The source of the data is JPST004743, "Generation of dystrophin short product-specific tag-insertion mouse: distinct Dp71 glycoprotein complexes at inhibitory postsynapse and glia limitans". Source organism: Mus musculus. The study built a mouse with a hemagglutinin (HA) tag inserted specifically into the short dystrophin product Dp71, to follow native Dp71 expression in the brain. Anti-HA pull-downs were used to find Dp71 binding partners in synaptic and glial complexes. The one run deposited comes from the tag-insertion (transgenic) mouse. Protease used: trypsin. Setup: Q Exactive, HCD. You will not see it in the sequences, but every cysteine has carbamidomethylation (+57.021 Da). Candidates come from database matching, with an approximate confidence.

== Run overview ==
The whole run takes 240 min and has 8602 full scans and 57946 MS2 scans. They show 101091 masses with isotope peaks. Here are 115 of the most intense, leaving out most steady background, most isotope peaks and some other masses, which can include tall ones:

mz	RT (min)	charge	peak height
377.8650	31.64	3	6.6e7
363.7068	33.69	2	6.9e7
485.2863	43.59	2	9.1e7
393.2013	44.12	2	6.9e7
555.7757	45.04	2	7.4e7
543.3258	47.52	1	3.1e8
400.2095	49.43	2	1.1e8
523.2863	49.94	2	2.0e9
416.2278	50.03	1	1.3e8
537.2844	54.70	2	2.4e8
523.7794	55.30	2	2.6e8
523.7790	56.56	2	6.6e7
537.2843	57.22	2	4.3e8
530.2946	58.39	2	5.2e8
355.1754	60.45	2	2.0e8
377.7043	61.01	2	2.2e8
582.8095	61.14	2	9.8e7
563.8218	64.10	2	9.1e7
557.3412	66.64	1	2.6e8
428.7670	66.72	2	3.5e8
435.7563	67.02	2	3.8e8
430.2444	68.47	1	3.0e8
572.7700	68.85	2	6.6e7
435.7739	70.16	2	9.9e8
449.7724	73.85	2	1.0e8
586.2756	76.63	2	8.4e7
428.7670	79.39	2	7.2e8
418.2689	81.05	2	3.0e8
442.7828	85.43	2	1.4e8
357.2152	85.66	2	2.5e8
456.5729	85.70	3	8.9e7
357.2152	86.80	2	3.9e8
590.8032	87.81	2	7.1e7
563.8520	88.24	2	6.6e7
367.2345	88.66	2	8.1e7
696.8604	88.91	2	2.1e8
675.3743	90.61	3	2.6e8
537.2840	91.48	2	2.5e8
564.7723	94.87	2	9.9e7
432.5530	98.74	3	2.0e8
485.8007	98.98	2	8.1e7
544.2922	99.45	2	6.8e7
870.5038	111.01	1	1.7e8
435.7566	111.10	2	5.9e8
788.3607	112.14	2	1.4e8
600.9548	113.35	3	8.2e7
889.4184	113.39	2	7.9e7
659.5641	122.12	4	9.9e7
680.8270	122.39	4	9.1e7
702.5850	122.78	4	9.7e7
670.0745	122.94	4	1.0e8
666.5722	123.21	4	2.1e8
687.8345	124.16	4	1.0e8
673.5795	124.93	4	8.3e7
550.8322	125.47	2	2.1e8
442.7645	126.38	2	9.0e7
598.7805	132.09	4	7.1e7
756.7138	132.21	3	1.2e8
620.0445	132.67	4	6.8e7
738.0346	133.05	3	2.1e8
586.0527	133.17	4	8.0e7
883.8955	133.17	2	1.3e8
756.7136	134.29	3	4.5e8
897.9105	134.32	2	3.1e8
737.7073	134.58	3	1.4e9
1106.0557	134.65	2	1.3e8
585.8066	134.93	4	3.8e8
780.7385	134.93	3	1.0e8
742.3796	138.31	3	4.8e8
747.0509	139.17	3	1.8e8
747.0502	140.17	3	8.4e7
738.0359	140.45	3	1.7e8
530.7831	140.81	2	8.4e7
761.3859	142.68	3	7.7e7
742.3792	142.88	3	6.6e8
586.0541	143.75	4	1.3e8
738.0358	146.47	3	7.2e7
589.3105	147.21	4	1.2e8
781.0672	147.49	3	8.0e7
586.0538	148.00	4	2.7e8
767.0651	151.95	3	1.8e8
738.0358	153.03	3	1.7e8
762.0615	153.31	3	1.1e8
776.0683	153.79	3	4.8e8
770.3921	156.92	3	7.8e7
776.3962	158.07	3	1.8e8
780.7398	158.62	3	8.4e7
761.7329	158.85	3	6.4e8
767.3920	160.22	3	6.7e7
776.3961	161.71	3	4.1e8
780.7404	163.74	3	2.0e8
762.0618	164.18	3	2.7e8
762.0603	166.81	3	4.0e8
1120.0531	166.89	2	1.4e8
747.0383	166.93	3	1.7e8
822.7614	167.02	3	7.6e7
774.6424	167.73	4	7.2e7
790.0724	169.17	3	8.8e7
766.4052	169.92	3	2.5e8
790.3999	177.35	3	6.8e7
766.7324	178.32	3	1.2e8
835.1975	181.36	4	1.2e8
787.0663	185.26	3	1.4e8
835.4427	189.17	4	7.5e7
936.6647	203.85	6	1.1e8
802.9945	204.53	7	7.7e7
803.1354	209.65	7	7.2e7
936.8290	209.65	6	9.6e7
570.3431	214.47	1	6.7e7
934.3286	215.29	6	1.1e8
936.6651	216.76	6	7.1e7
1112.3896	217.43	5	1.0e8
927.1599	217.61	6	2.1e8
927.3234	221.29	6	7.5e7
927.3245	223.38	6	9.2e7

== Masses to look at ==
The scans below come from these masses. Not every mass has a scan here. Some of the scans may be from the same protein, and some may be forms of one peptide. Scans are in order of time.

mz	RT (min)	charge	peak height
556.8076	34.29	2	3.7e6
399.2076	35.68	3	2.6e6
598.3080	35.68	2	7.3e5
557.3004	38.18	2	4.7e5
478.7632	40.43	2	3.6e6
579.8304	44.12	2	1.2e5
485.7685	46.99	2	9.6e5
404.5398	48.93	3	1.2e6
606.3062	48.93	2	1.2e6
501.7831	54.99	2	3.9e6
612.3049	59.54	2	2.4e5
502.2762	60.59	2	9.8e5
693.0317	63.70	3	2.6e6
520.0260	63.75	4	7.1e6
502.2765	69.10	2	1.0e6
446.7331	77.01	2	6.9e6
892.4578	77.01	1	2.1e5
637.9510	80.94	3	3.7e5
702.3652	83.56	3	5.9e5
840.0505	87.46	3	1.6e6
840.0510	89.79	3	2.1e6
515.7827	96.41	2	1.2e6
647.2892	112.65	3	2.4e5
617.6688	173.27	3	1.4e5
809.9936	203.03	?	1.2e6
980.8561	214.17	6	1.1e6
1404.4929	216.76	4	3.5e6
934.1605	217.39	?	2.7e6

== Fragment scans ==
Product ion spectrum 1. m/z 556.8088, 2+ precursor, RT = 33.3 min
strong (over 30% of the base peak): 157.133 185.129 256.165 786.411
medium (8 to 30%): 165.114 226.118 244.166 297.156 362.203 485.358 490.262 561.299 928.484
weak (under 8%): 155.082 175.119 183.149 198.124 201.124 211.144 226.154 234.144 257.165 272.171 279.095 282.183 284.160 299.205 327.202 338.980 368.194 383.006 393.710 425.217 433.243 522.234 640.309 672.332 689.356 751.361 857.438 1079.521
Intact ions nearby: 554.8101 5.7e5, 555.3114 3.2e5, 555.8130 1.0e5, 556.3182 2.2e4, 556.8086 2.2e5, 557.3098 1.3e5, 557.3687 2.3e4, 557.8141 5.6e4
Assignments:
mz,ion
362.203,y3
433.243,y4
490.262,y5
561.299,y6
689.356,y7
786.411,y8
393.710,y8²⁺
928.484,y10
185.129,b2
256.165,b3
327.202,b4
672.332,y7-NH3
157.133,a2
299.205,a4
198.124,int(PQ-CO)
226.118,int(PQ)
297.156,int(APQ)
368.194,int(AAPQ)
425.217,int(PQAGA)
ID: AIAAPQAGANTK (99%)
Source protein: Zinc finger C2HC domain-containing protein 1A (Zc2hc1a, Q8BJH1)

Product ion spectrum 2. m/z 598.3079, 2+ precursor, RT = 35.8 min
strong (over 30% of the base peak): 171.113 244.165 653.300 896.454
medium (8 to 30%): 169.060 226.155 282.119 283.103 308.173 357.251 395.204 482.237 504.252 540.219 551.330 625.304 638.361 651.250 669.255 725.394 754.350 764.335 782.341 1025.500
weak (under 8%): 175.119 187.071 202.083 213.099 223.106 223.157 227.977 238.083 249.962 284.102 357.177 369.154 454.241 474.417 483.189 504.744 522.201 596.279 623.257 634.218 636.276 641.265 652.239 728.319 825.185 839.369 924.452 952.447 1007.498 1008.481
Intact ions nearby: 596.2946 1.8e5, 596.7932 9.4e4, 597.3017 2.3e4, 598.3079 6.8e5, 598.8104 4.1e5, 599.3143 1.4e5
Assignments:
mz,ion
244.165,y2
357.251,y3
551.330,y5
638.361,y6
725.394,y7
896.454,y9
1025.500,y10
171.113,b2
357.177,b4
839.369,b9
952.447,b10
226.155,y2-H2O
1007.498,y10-H2O
1008.481,y10-NH3
504.252,y10-H2O²⁺
504.744,y10-NH3²⁺
924.452,a10
169.060,int(EG-H2O)
187.071,int(EG)
202.083,int(NS)
282.119,int(SGH)
308.173,int(GHL)
369.154,int(SSGH)
395.204,int(SGHL)
ID: GIEGNSSGHLPK (99%)
Source protein: Zinc finger C2HC domain-containing protein 1A (Zc2hc1a, Q8BJH1)

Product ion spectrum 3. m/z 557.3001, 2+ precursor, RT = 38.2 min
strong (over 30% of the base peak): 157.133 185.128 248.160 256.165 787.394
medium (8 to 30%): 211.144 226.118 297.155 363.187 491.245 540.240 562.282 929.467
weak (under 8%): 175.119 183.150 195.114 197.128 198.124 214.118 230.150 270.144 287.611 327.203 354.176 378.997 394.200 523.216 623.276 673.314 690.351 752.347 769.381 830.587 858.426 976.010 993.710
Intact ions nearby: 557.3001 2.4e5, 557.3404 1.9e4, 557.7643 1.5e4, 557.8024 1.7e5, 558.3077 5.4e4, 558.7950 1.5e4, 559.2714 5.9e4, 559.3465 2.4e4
Against scan 1, this peptide measures about 0.98 Da heavier. Recurring here: that scan's b2, b3 and b4. Moved by the same mass, divided by the ion's charge: scan 1's y3 to 363.187, y5 to 491.245, y6 to 562.282, y8 to 787.394, y8²⁺ to 394.200.
Assignments:
mz,ion
248.160,y2
363.187,y3
491.245,y5
562.282,y6
787.394,y8
394.200,y8²⁺
858.426,y9
929.467,y10
185.128,b2
256.165,b3
327.203,b4
230.150,y2-H2O
673.314,y7-NH3
769.381,y8-H2O
157.133,a2
198.124,int(PQ-CO)
226.118,int(PQ)
297.155,int(APQ)
354.176,int(PQAG)
540.240,int(PQAGAN[Deamidated])
ID: AIAAPQAGAN[Deamidated]TK (99%)
Source protein: Zinc finger C2HC domain-containing protein 1A (Zc2hc1a, Q8BJH1)

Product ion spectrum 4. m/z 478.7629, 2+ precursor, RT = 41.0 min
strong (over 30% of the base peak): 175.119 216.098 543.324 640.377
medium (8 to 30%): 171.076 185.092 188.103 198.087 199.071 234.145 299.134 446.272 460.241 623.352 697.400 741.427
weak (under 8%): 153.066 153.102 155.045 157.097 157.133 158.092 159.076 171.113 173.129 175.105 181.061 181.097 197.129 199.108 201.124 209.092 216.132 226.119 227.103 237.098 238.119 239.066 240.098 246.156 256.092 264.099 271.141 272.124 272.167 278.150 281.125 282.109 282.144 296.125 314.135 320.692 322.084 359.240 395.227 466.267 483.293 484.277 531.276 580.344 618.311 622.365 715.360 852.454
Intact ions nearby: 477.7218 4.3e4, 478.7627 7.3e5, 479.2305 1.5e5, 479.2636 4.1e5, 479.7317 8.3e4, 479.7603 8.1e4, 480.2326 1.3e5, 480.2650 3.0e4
Assignments:
mz,ion
175.119,y1
246.156,y2
359.240,y3
446.272,y4
543.324,y5
272.167,y5²⁺
640.377,y6
320.692,y6²⁺
741.427,y7
216.098,b2
158.092,y1-NH3
622.365,y6-H2O
623.352,y6-NH3
198.087,b2-H2O
199.071,b2-NH3
299.134,b3-H2O
188.103,a2
157.097,int(PS-CO)
171.113,int(TP-CO)
173.129,int(SL-CO)
181.097,int(TP-H2O)
185.092,int(PS)
199.108,int(TP)
201.124,int(SL)
282.144,int(PPS)
395.227,int(PPSL)
466.267,int(PPSLA)
ID: NTTPPSLAR (99%)
Source protein: Zinc finger C2HC domain-containing protein 1A (Zc2hc1a, Q8BJH1)

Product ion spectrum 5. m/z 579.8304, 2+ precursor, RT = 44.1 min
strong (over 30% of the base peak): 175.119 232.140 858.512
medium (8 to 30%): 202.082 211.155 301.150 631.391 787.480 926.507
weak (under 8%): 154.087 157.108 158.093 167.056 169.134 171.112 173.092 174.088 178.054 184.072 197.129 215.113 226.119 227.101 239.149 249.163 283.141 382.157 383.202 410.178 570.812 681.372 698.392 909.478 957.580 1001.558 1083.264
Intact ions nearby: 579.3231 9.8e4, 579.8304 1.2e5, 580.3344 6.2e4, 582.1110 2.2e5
Assignments:
mz,ion
175.119,y1
631.391,y5
787.480,y7
858.512,y8
957.580,y9
202.082,b2
301.150,b3
157.108,y1-H2O
158.093,y1-NH3
184.072,b2-H2O
283.141,b3-H2O
174.088,a2
171.112,int(VA)
ID: NSVAGVLTNKR (90%)
Source protein: Zinc finger C2HC domain-containing protein 1A (Zc2hc1a, Q8BJH1)

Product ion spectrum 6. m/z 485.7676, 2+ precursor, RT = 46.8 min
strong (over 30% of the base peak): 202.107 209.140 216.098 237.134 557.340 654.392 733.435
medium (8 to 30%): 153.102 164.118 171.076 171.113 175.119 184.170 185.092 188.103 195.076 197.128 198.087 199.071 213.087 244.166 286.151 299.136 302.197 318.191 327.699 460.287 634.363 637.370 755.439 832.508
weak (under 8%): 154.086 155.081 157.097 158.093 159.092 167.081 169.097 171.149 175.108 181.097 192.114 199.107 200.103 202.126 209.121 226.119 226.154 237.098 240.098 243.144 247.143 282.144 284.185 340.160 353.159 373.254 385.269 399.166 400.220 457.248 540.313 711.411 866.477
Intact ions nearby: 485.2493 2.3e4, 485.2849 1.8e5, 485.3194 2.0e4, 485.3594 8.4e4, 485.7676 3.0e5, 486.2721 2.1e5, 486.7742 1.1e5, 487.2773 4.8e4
Assignments:
mz,ion
373.254,y3
460.287,y4
557.340,y5
654.392,y6
327.699,y6²⁺
755.439,y7
216.098,b2
243.144,y2-NH3
540.313,y5-NH3
637.370,y6-NH3
198.087,b2-H2O
199.071,b2-NH3
299.136,b3-H2O
188.103,a2
282.144,int(PPS)
ID: NTTPPSLAR[Methyl] (40%)
Source protein: Zinc finger C2HC domain-containing protein 1A (Zc2hc1a, Q8BJH1), if the peptide is right

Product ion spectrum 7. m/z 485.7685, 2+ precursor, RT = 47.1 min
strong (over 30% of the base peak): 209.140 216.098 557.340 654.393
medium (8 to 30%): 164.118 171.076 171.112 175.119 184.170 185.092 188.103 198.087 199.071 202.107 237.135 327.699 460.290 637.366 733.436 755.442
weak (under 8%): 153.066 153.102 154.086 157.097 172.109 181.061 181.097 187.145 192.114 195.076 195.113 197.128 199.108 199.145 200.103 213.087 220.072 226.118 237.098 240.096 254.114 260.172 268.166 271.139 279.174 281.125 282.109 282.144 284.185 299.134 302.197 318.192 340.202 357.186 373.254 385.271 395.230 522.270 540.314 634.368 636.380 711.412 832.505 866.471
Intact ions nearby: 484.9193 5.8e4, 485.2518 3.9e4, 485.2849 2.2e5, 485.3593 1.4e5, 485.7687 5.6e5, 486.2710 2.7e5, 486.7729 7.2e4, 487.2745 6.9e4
Against scan 4, the neutral mass is about 14.01 Da heavier. Shared peaks include scan 4's b2. Shifted by that mass, divided by the ion's charge: scan 4's y2 to 260.172, y3 to 373.254, y4 to 460.290, y5 to 557.340, y5²⁺ to 279.174.
Assignments:
mz,ion
260.172,y2
373.254,y3
460.290,y4
557.340,y5
279.174,y5²⁺
654.393,y6
327.699,y6²⁺
755.442,y7
216.098,b2
172.109,y1-NH3
540.314,y5-NH3
636.380,y6-H2O
637.366,y6-NH3
198.087,b2-H2O
199.071,b2-NH3
299.134,b3-H2O
188.103,a2
157.097,int(PS-CO)
171.112,int(TP-CO)
181.097,int(TP-H2O)
185.092,int(PS)
195.113,int(PP)
199.108,int(TP)
282.144,int(PPS)
395.230,int(PPSL)
ID: NTTPPSLAR[Methyl] (80%)
Source protein: Zinc finger C2HC domain-containing protein 1A (Zc2hc1a, Q8BJH1), if the peptide is right

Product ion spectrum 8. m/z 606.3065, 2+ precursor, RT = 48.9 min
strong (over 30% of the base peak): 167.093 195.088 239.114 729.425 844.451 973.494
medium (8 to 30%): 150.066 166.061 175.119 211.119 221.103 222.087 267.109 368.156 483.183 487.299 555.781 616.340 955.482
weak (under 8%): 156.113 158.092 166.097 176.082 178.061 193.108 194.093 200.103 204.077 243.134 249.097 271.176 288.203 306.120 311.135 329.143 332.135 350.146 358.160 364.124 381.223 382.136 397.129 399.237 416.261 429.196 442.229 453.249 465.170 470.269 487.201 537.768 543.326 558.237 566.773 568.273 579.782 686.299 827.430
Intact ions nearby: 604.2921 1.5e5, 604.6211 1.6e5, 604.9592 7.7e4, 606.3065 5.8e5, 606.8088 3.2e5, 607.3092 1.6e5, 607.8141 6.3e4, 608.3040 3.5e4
Assignments:
mz,ion
175.119,y1
288.203,y2
416.261,y3
487.299,y4
616.340,y5
729.425,y6
844.451,y7
973.494,y8
555.781,y9²⁺
239.114,b2
368.156,b3
483.183,b4
158.092,y1-NH3
271.176,y2-NH3
399.237,y3-NH3
470.269,y4-NH3
827.430,y7-NH3
955.482,y8-H2O
221.103,b2-H2O
350.146,b3-H2O
465.170,b4-H2O
211.119,a2
200.103,int(AQ)
243.134,int(IE)
249.097,int(HE-H2O)
267.109,int(HE)
311.135,int(EAQ-H2O)
329.143,int(EAQ)
358.160,int(EDI)
364.124,int(HED-H2O)
382.136,int(HED)
429.196,int(DIEA)
442.229,int(IEAQ)
487.201,int(EDIE)
ID: THEDIEAQIR (99%)
Source protein: Splicing factor 3B subunit 1 (Sf3b1, Q99NB9)

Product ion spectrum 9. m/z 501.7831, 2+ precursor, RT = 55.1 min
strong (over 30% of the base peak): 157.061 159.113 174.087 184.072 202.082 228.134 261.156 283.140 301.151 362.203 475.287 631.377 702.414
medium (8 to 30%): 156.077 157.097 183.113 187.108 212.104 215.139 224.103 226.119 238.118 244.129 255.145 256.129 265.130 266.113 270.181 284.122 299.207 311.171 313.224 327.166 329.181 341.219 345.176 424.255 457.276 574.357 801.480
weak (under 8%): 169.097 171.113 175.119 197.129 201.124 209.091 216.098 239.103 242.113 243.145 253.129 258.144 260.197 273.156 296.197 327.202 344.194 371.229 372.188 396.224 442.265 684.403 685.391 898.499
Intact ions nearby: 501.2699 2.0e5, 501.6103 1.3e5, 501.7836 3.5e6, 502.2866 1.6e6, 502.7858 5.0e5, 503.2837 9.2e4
Relative to scan 5, this peptide measures about 156.09 Da lighter. Shared peaks include that scan's b2 and b3. Moved by the same mass: scan 5's y5 to 475.287 (y4 here), y7 to 631.377 (y6 here), y8 to 702.414 (y7 here), y9 to 801.480 (y8 here).
Assignments:
mz,ion
261.156,y2
362.203,y3
475.287,y4
574.357,y5
631.377,y6
702.414,y7
801.480,y8
202.082,b2
301.151,b3
372.188,b4
243.145,y2-H2O
244.129,y2-NH3
344.194,y3-H2O
345.176,y3-NH3
457.276,y4-H2O
684.403,y7-H2O
685.391,y7-NH3
184.072,b2-H2O
283.140,b3-H2O
284.122,b3-NH3
174.087,a2
273.156,a3
157.097,int(GV)
159.113,int(SV-CO)
169.097,int(SV-H2O)
171.113,int(VA)
187.108,int(SV)
197.129,int(LT-H2O)
215.139,int(LT)
216.098,int(TN)
228.134,int(VAG)
258.144,int(SVA)
270.181,int(GVL)
311.171,int(LTN-H2O)
327.202,int(VAGV)
329.181,int(LTN)
341.219,int(AGVL)
371.229,int(GVLT)
ID: NSVAGVLTNK (99%)
Source protein: Zinc finger C2HC domain-containing protein 1A (Zc2hc1a, Q8BJH1)

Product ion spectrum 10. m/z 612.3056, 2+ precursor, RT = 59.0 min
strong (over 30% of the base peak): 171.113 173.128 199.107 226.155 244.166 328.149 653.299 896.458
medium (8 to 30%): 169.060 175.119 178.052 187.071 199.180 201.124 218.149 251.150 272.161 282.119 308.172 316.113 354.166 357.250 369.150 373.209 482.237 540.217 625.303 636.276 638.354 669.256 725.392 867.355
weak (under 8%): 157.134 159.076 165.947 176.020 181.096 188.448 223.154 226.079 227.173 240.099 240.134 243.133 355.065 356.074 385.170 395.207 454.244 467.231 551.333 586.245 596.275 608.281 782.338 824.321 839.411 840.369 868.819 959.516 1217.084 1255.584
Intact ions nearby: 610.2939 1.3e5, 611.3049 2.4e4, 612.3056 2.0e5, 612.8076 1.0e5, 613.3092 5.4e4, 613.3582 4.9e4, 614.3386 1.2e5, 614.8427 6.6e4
Against scan 2, the neutral mass is about 28.00 Da heavier. Recurring here: scan 2's y2, y3, y5, y6, y7 and y9. Moved by the same mass: that scan's b2 to 199.107, b4 to 385.170, b9 to 867.355.
Assignments:
mz,ion
244.166,y2
357.250,y3
551.333,y5
638.354,y6
725.392,y7
896.458,y9
199.107,b2
328.149,b3
385.170,b4
586.245,b6
867.355,b9
226.155,y2-H2O
181.096,b2-H2O
171.113,a2
159.076,int(EG-CO)
169.060,int(EG-H2O)
187.071,int(EG)
223.154,int(HL-CO)
243.133,int(IE)
251.150,int(HL)
282.119,int(SGH)
308.172,int(GHL)
369.150,int(SSGH)
ID: [Formyl]-GIEGNSSGHLPK (85%)
Source protein: Zinc finger C2HC domain-containing protein 1A (Zc2hc1a, Q8BJH1)

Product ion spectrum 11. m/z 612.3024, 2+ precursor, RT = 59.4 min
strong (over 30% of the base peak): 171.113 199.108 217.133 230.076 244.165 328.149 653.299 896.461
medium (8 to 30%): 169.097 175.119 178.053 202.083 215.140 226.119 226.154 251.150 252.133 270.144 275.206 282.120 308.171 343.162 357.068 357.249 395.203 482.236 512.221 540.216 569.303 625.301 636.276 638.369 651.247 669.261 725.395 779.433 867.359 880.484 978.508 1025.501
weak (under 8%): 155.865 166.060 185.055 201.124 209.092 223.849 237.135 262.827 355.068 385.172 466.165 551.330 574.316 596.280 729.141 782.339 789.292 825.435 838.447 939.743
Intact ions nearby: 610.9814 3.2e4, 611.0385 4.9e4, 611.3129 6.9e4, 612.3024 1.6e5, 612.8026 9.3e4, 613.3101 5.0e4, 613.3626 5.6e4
Same precursor as scan 10 and at about the same time. Recurring here: that scan's b3, b4, b9, y2, y3, y5, y7 and y9.
Assignments:
mz,ion
244.165,y2
357.249,y3
551.330,y5
725.395,y7
896.461,y9
1025.501,y10
199.108,b2
328.149,b3
385.172,b4
867.359,b9
226.154,y2-H2O
171.113,a2
202.083,int(NS)
251.150,int(HL)
282.120,int(SGH)
308.171,int(GHL)
395.203,int(SGHL)
ID: [Formyl]-GIEGNSSGHLPK (85%)
Source protein: Zinc finger C2HC domain-containing protein 1A (Zc2hc1a, Q8BJH1)

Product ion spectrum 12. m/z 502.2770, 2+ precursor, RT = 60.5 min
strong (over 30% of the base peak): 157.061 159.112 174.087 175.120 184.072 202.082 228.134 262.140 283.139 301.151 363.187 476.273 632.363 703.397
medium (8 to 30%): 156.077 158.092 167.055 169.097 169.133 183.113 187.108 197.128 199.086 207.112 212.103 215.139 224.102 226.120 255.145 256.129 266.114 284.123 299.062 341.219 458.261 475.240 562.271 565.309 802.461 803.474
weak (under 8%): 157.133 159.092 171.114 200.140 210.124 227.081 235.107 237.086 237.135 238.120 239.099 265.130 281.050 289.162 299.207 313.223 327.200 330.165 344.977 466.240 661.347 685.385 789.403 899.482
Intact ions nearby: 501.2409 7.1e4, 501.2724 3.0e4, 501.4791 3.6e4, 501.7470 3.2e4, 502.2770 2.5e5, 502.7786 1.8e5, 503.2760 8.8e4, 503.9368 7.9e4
Relative to scan 9, this peptide measures about 0.99 Da heavier. Recurring here: that scan's b2 and b3. Shifted by that mass: that scan's y2 to 262.140, y3 to 363.187, y4 to 476.273, y6 to 632.363, y7 to 703.397.
Assignments:
mz,ion
262.140,y2
363.187,y3
476.273,y4
632.363,y6
703.397,y7
802.461,y8
202.082,b2
301.151,b3
458.261,y4-H2O
685.385,y7-H2O
184.072,b2-H2O
283.139,b3-H2O
284.123,b3-NH3
174.087,a2
159.112,int(SV-CO)
169.097,int(SV-H2O)
171.114,int(VA)
187.108,int(SV)
197.128,int(LT-H2O)
215.139,int(LT)
228.134,int(VAG)
327.200,int(VAGV)
330.165,int(LTN[Deamidated])
341.219,int(AGVL)
ID: NSVAGVLTN[Deamidated]K (95%)
Source protein: Zinc finger C2HC domain-containing protein 1A (Zc2hc1a, Q8BJH1)

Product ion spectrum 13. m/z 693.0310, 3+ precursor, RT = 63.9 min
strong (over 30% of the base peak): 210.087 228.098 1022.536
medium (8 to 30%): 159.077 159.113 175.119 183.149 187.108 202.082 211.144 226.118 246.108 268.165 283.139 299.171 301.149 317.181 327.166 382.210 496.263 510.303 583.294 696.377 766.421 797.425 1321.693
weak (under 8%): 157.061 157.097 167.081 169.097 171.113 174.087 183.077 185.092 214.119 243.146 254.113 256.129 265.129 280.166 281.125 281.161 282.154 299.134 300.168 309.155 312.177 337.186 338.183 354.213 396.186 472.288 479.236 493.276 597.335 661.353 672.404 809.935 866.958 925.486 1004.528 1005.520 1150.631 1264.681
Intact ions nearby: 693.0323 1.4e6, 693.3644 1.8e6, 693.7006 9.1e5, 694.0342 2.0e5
Assignments:
mz,ion
175.119,y1
312.177,y2
496.263,y4
583.294,y5
696.377,y6
797.425,y7
925.486,y8
1022.536,y9
1150.631,y10
1264.681,y11
1321.693,y12
661.353,y12²⁺
766.421,y14²⁺
809.935,y15²⁺
866.958,y16²⁺
159.077,b2
246.108,b3
479.236,y4-NH3
1004.528,y9-H2O
1005.520,y9-NH3
228.098,b3-H2O
327.166,b4-H2O
157.097,int(SP-CO)
159.113,int(SV-CO)
167.081,int(SP-H2O)
169.097,int(SV-H2O)
171.113,int(LG)
174.087,int(NS-CO)
183.149,int(PL-CO)
185.092,int(SP)
187.108,int(SV)
202.082,int(NS)
211.144,int(PL)
214.119,int(VN)
226.118,int(PQ)
243.146,int(NK)
268.165,int(PLG)
281.125,int(NSP-H2O)
283.139,int(SVN-H2O)
299.134,int(NSP)
300.168,int(GNK)
301.149,int(SVN)
354.213,int(KPQ)
382.210,int(PLGN)
510.303,int(PLGNK)
ID: ASSVNSPLGNKPQTLSPSHR (99%)
Source protein: Zinc finger C2HC domain-containing protein 1A (Zc2hc1a, Q8BJH1)

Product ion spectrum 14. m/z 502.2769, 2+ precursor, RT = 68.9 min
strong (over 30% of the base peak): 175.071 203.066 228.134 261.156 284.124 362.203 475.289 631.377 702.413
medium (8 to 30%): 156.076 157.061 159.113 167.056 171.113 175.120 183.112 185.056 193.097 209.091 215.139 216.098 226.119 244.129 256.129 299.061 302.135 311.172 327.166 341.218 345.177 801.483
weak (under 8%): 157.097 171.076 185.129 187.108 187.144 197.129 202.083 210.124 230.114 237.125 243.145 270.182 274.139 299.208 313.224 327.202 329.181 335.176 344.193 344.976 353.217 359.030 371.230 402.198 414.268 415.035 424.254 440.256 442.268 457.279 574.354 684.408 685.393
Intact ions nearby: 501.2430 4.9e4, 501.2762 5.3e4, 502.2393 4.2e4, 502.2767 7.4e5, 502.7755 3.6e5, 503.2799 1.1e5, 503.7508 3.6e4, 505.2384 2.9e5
Relative to scan 9, this peptide measures about 0.99 Da heavier. Shared peaks include that scan's y2, y3, y4, y5, y6, y7 and y8. Shifted by that mass: scan 9's b2 to 203.066, b3 to 302.135.
Assignments:
mz,ion
261.156,y2
362.203,y3
475.289,y4
574.354,y5
631.377,y6
702.413,y7
801.483,y8
203.066,b2
302.135,b3
243.145,y2-H2O
244.129,y2-NH3
344.193,y3-H2O
345.177,y3-NH3
457.279,y4-H2O
684.408,y7-H2O
685.393,y7-NH3
185.056,b2-H2O
284.124,b3-H2O
175.071,a2
274.139,a3
157.097,int(GV)
159.113,int(SV-CO)
171.113,int(VA)
187.108,int(SV)
187.144,int(LT-CO)
197.129,int(LT-H2O)
215.139,int(LT)
216.098,int(TN)
228.134,int(VAG)
270.182,int(GVL)
311.172,int(LTN-H2O)
327.202,int(VAGV)
329.181,int(LTN)
341.218,int(AGVL)
371.230,int(GVLT)
ID: N[Deamidated]SVAGVLTNK (99%)
Source protein: Zinc finger C2HC domain-containing protein 1A (Zc2hc1a, Q8BJH1)

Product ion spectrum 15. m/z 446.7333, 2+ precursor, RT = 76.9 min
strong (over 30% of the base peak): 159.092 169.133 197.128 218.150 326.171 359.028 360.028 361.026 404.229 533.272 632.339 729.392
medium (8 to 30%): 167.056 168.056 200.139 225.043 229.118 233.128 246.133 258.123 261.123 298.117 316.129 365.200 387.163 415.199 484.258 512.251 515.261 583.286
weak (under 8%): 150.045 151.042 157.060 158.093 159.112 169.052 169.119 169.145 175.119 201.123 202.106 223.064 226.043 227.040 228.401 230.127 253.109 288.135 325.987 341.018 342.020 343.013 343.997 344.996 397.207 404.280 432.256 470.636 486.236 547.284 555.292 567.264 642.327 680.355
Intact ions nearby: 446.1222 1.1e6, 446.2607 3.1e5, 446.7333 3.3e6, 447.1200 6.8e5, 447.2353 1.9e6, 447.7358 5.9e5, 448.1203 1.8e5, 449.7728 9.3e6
Assignments:
mz,ion
218.150,y2
404.229,y3
533.272,y4
632.339,y5
729.392,y6
365.200,y6²⁺
261.123,b2
200.139,y2-H2O
201.123,y2-NH3
515.261,y4-H2O
233.128,a2
326.171,int(PVE)
415.199,int(VEW)
486.236,int(VEWA)
512.251,int(PVEW)
583.286,int(PVEWA)
159.092,imm(W)
ID: YPVEWAK (98%)
Source protein: Zinc finger C2HC domain-containing protein 1A (Zc2hc1a, Q8BJH1)

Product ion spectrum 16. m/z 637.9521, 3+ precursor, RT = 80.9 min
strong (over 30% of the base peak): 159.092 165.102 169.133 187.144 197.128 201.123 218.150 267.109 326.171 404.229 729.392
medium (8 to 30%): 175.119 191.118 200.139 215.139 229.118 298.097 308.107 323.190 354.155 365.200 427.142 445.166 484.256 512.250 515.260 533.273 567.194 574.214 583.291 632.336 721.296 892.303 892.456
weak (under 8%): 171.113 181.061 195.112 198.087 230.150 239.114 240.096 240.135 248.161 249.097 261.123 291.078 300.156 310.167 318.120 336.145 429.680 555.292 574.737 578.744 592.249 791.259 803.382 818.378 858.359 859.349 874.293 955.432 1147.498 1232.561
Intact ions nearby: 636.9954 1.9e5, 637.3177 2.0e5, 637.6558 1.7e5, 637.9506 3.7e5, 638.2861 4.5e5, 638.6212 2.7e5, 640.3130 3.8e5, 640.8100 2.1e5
Against scan 15, this peptide measures about 1019.38 Da heavier. The peaks in common include that scan's y2, y3, y4, y5, y6 and y6²⁺.
Assignments:
mz,ion
218.150,y2
404.229,y3
533.273,y4
632.336,y5
729.392,y6
365.200,y6²⁺
892.456,y7
308.107,b2
445.166,b3
791.259,b6
892.303,b7
200.139,y2-H2O
201.123,y2-NH3
515.260,y4-H2O
874.293,b7-H2O
326.171,int(PVE)
427.142,int(CHE)
512.250,int(PVEW)
583.291,int(PVEWA)
159.092,imm(W)
ID: FCHECGTKYPVEWAK (90%)
Source protein: Zinc finger C2HC domain-containing protein 1A (Zc2hc1a, Q8BJH1)

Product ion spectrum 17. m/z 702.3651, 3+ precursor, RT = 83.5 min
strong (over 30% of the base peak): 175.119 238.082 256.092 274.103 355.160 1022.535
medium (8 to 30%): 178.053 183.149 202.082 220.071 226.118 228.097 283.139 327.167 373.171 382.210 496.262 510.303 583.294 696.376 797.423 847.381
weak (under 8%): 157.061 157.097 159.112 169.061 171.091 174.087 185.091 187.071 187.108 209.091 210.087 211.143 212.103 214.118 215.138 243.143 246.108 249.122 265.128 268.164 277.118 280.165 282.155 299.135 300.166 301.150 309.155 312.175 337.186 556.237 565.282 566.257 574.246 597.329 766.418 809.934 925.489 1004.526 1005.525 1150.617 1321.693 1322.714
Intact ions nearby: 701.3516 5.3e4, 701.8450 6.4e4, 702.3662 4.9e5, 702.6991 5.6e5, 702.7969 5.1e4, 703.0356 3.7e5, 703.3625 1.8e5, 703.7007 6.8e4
Against scan 13, this peptide measures about 28.00 Da heavier. Recurring here: scan 13's y5, y6, y7, y8, y9, y12, y14²⁺ and y15²⁺. Shifted by that mass: scan 13's b3 to 274.103.
Assignments:
mz,ion
175.119,y1
312.175,y2
496.262,y4
583.294,y5
696.376,y6
797.423,y7
925.489,y8
1022.535,y9
1321.693,y12
766.418,y14²⁺
809.934,y15²⁺
187.071,b2
274.103,b3
373.171,b4
574.246,b6
565.282,y5-H2O
1004.526,y9-H2O
169.061,b2-H2O
256.092,b3-H2O
355.160,b4-H2O
556.237,b6-H2O
246.108,a3
157.097,int(SP-CO)
159.112,int(SV-CO)
174.087,int(NS-CO)
183.149,int(PL-CO)
185.091,int(SP)
187.108,int(SV)
202.082,int(NS)
211.143,int(PL)
214.118,int(VN)
215.138,int(TL)
226.118,int(PQ)
243.143,int(NK)
268.164,int(PLG)
283.139,int(SVN-H2O)
299.135,int(NSP)
300.166,int(GNK)
301.150,int(SVN)
309.155,int(PQT-H2O)
327.167,int(PQT)
382.210,int(PLGN)
510.303,int(PLGNK)
ID: [Formyl]-ASSVNSPLGNKPQTLSPSHR (90%)
Source protein: Zinc finger C2HC domain-containing protein 1A (Zc2hc1a, Q8BJH1)

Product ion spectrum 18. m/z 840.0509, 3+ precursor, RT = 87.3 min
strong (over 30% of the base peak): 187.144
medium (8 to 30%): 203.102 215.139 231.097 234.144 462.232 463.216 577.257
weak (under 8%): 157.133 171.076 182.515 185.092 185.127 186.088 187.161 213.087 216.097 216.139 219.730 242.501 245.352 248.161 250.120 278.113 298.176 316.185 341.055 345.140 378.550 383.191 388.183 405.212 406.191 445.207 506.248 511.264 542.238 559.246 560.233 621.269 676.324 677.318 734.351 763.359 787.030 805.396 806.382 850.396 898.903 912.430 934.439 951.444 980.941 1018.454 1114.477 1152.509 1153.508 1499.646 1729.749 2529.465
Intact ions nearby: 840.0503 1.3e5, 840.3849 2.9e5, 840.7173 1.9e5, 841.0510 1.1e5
Assignments:
mz,ion
234.144,y2
406.191,y4
463.216,y5
577.257,y6
676.324,y7
763.359,y8
850.396,y9
951.444,y10
898.903,y18²⁺
1152.509,y22²⁺
215.139,b2
316.185,b3
388.183,y4-H2O
445.207,y5-H2O
559.246,y6-H2O
560.233,y6-NH3
298.176,b3-H2O
542.238,b5-NH3
187.144,a2
185.092,int(PD-CO)
203.102,int(TE-CO)
213.087,int(PD)
231.097,int(TE)
250.120,int(NY-CO)
278.113,int(NY)
345.140,int(TEN)
ID: TLTENYAARPDGDYTSSVNGGN[Deamidated]SK (65%); TLTENYAARPDGDYTSSVN[Deamidated]GGNSK (25%)
Source protein: Zinc finger C2HC domain-containing protein 1A (Zc2hc1a, Q8BJH1)

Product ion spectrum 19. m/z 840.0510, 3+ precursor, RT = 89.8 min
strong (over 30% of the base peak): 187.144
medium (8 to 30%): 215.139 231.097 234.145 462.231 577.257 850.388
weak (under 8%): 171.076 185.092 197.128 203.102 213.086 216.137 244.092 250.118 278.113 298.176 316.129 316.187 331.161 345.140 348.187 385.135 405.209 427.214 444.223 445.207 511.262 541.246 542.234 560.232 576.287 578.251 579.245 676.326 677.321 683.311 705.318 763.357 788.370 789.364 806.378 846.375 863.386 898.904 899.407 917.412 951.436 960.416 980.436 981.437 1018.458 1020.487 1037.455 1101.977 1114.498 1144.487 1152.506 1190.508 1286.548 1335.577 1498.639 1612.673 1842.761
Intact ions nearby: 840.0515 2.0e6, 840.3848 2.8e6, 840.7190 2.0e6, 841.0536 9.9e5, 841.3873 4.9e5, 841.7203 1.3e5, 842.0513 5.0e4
Assignments:
mz,ion
234.145,y2
348.187,y3
405.209,y4
462.231,y5
577.257,y6
676.326,y7
763.357,y8
850.388,y9
951.436,y10
1114.498,y11
1286.548,y13
1498.639,y15
863.386,y17²⁺
898.904,y18²⁺
980.436,y19²⁺
1037.455,y20²⁺
1101.977,y21²⁺
1152.506,y22²⁺
215.139,b2
316.187,b3
216.137,y2-H2O
331.161,y3-NH3
444.223,y5-H2O
445.207,y5-NH3
560.232,y6-NH3
197.128,b2-H2O
298.176,b3-H2O
427.214,b4-H2O
187.144,a2
185.092,int(PD-CO)
203.102,int(TE-CO)
213.086,int(PD)
231.097,int(TE)
244.092,int(EN)
250.118,int(NY-CO)
278.113,int(NY)
345.140,int(TEN)
385.135,int(PDGD)
899.407,y18²⁺ M+1
ID: TLTENYAARPDGDYTSSVN[Deamidated]GGNSK (99%)
Source protein: Zinc finger C2HC domain-containing protein 1A (Zc2hc1a, Q8BJH1)

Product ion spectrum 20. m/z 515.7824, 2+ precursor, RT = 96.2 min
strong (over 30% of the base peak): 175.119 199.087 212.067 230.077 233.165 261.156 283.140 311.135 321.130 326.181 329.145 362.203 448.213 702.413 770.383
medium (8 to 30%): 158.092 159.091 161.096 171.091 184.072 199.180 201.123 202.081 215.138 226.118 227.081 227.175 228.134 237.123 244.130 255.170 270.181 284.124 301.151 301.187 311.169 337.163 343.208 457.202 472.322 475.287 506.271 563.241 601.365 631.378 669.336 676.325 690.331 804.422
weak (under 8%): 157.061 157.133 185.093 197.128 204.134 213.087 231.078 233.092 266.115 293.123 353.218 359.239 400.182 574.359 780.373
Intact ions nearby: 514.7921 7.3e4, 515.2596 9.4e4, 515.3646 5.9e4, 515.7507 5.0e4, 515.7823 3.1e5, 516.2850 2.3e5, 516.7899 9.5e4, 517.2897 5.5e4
Compared with scan 9, this peptide measures about 28.00 Da heavier. Recurring here: scan 9's y2, y3, y4, y5, y6 and y7. Moved by the same mass: scan 9's b2 to 230.077, b3 to 329.145, b4 to 400.182.
Assignments:
mz,ion
261.156,y2
362.203,y3
475.287,y4
574.359,y5
631.378,y6
702.413,y7
230.077,b2
329.145,b3
400.182,b4
457.202,b5
244.130,y2-NH3
212.067,b2-H2O
311.135,b3-H2O
202.081,a2
301.151,a3
228.134,int(VAG)
270.181,int(GVL)
ID: [Formyl]-NSVAGVLTNK (75%); NS[Formyl]VAGVLTNK (10%)
Source protein: Zinc finger C2HC domain-containing protein 1A (Zc2hc1a, Q8BJH1)

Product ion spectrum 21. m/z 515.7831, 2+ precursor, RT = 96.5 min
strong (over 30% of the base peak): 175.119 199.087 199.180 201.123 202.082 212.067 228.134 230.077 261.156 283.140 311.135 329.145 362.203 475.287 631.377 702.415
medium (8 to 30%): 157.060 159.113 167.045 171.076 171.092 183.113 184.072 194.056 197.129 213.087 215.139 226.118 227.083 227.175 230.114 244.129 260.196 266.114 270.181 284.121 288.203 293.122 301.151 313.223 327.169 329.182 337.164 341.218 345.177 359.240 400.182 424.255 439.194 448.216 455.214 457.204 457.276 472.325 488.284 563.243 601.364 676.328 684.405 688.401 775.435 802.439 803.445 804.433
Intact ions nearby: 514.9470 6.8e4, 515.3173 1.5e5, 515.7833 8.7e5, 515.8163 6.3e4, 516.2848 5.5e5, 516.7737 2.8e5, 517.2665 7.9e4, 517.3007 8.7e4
Relative to scan 9, the neutral mass is about 28.00 Da heavier. Shared peaks include scan 9's y2, y3, y4, y6 and y7. Shifted by that mass: that scan's b2 to 230.077, b3 to 329.145, b4 to 400.182.
Assignments:
mz,ion
261.156,y2
362.203,y3
475.287,y4
631.377,y6
702.415,y7
230.077,b2
329.145,b3
400.182,b4
457.204,b5
244.129,y2-NH3
345.177,y3-NH3
457.276,y4-H2O
684.405,y7-H2O
212.067,b2-H2O
311.135,b3-H2O
439.194,b5-H2O
202.082,a2
301.151,a3
197.129,int(LT-H2O)
215.139,int(LT)
228.134,int(VAG)
270.181,int(GVL)
329.182,int(LTN)
341.218,int(AGVL)
ID: [Formyl]-NSVAGVLTNK (85%)
Source protein: Zinc finger C2HC domain-containing protein 1A (Zc2hc1a, Q8BJH1)

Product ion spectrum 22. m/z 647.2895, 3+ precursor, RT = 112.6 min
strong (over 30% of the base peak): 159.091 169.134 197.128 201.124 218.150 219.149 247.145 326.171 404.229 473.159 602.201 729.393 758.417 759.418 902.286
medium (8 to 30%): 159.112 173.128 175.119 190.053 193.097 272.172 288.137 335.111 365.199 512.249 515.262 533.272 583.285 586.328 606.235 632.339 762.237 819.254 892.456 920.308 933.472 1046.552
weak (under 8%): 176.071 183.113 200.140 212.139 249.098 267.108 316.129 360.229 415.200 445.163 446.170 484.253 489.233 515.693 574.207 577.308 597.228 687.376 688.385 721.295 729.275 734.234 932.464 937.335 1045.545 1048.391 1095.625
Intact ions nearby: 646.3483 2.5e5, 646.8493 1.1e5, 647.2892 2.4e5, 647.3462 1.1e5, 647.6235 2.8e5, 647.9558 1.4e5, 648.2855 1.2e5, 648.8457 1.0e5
Against scan 16, this peptide measures about 28.01 Da heavier. Recurring here: that scan's y2, y3, y4, y5, y6, y6²⁺ and y7. Moved by the same mass: scan 16's b6 to 819.254, b7 to 920.308.
Assignments:
mz,ion
218.150,y2
404.229,y3
533.272,y4
632.339,y5
729.393,y6
365.199,y6²⁺
892.456,y7
176.071,b1
473.159,b3
602.201,b4
762.237,b5
819.254,b6
920.308,b7
1048.391,b8
606.235,b9²⁺
200.140,y2-H2O
201.124,y2-NH3
515.262,y4-H2O
902.286,b7-H2O
515.693,b8-H2O²⁺
597.228,b9-H2O²⁺
445.163,a3
574.207,a4
734.234,a5
169.134,int(PV-CO)
197.128,int(PV)
249.098,int(HE-H2O)
267.108,int(HE)
288.137,int(EW-CO)
316.129,int(EW)
326.171,int(PVE)
415.200,int(VEW)
489.233,int(YPVE)
512.249,int(PVEW)
583.285,int(PVEWA)
159.091,imm(W)
ID: [Formyl]-FCHECGTKYPVEWAK (85%)
Source protein: Zinc finger C2HC domain-containing protein 1A (Zc2hc1a, Q8BJH1)

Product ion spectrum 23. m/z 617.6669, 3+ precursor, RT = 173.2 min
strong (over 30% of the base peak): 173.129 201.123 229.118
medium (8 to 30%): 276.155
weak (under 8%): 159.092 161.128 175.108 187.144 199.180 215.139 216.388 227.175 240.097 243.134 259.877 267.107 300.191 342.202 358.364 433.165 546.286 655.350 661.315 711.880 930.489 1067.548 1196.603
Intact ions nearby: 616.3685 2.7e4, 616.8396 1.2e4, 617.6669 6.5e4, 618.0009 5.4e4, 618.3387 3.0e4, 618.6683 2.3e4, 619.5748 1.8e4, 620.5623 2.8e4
Assignments:
mz,ion
546.286,y4
661.315,y5
930.489,y8
1067.548,y9
1196.603,y10
655.350,y11²⁺
711.880,y12²⁺
201.123,b2
300.191,b3
173.129,a2
199.180,int(II-CO)
215.139,int(EI-CO)
227.175,int(II)
229.118,int(VE)
243.134,int(EI)
267.107,int(EH)
342.202,int(LVE)
ID: SLVEIIEHGLVDE[Methyl]QQK (55%); SLVEIIEHGLVDEQQK[Methyl] (30%)
Source protein: Splicing factor 3B subunit 1 (Sf3b1, Q99NB9)

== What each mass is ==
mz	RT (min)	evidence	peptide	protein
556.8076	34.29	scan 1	AIAAPQAGANTK	Zc2hc1a
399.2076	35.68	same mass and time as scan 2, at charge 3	GIEGNSSGHLPK	Zc2hc1a
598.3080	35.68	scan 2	GIEGNSSGHLPK	Zc2hc1a
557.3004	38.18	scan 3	AIAAPQAGAN[Deamidated]TK	Zc2hc1a
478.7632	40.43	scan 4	NTTPPSLAR	Zc2hc1a
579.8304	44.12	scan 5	NSVAGVLTNKR	Zc2hc1a
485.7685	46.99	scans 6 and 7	NTTPPSLAR[Methyl] (uncertain)	Zc2hc1a, if the peptide is right
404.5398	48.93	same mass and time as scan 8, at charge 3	THEDIEAQIR	Sf3b1
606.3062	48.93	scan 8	THEDIEAQIR	Sf3b1
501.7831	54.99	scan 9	NSVAGVLTNK	Zc2hc1a
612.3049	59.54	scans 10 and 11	[Formyl]-GIEGNSSGHLPK	Zc2hc1a
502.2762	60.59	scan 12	NSVAGVLTN[Deamidated]K	Zc2hc1a
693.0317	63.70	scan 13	ASSVNSPLGNKPQTLSPSHR	Zc2hc1a
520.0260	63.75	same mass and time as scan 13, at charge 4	ASSVNSPLGNKPQTLSPSHR	Zc2hc1a
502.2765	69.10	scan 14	N[Deamidated]SVAGVLTNK	Zc2hc1a
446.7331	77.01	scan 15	YPVEWAK	Zc2hc1a
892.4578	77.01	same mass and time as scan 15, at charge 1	YPVEWAK	Zc2hc1a
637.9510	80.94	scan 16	FCHECGTKYPVEWAK	Zc2hc1a
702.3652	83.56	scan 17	[Formyl]-ASSVNSPLGNKPQTLSPSHR	Zc2hc1a
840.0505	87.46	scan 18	TLTENYAARPDGDYTSSVNGGN[Deamidated]SK (site uncertain)	Zc2hc1a
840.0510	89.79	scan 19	TLTENYAARPDGDYTSSVN[Deamidated]GGNSK	Zc2hc1a
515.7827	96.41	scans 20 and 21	[Formyl]-NSVAGVLTNK	Zc2hc1a
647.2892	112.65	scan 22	[Formyl]-FCHECGTKYPVEWAK	Zc2hc1a
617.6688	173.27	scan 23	SLVEIIEHGLVDE[Methyl]QQK (site uncertain)	Sf3b1
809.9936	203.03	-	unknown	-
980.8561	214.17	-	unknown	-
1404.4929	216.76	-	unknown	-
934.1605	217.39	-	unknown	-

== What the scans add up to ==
- Scans 1, 2, 3, 4, 5, 9, 10, 11, 12, 13, 14, 15, 16, 17, 18, 19, 20, 21 and 22: 9 peptides of Zinc finger C2HC domain-containing protein 1A (Zc2hc1a, Q8BJH1). These scans cover residues 207-238, 241-260 and 262-312 of its 324 residues. Scans 6 and 7 may belong here too.
- Scans 8 and 23: 2 peptides of Splicing factor 3B subunit 1 (Sf3b1, Q99NB9). These scans cover residues 7-16 and 685-700 of its 1304 residues.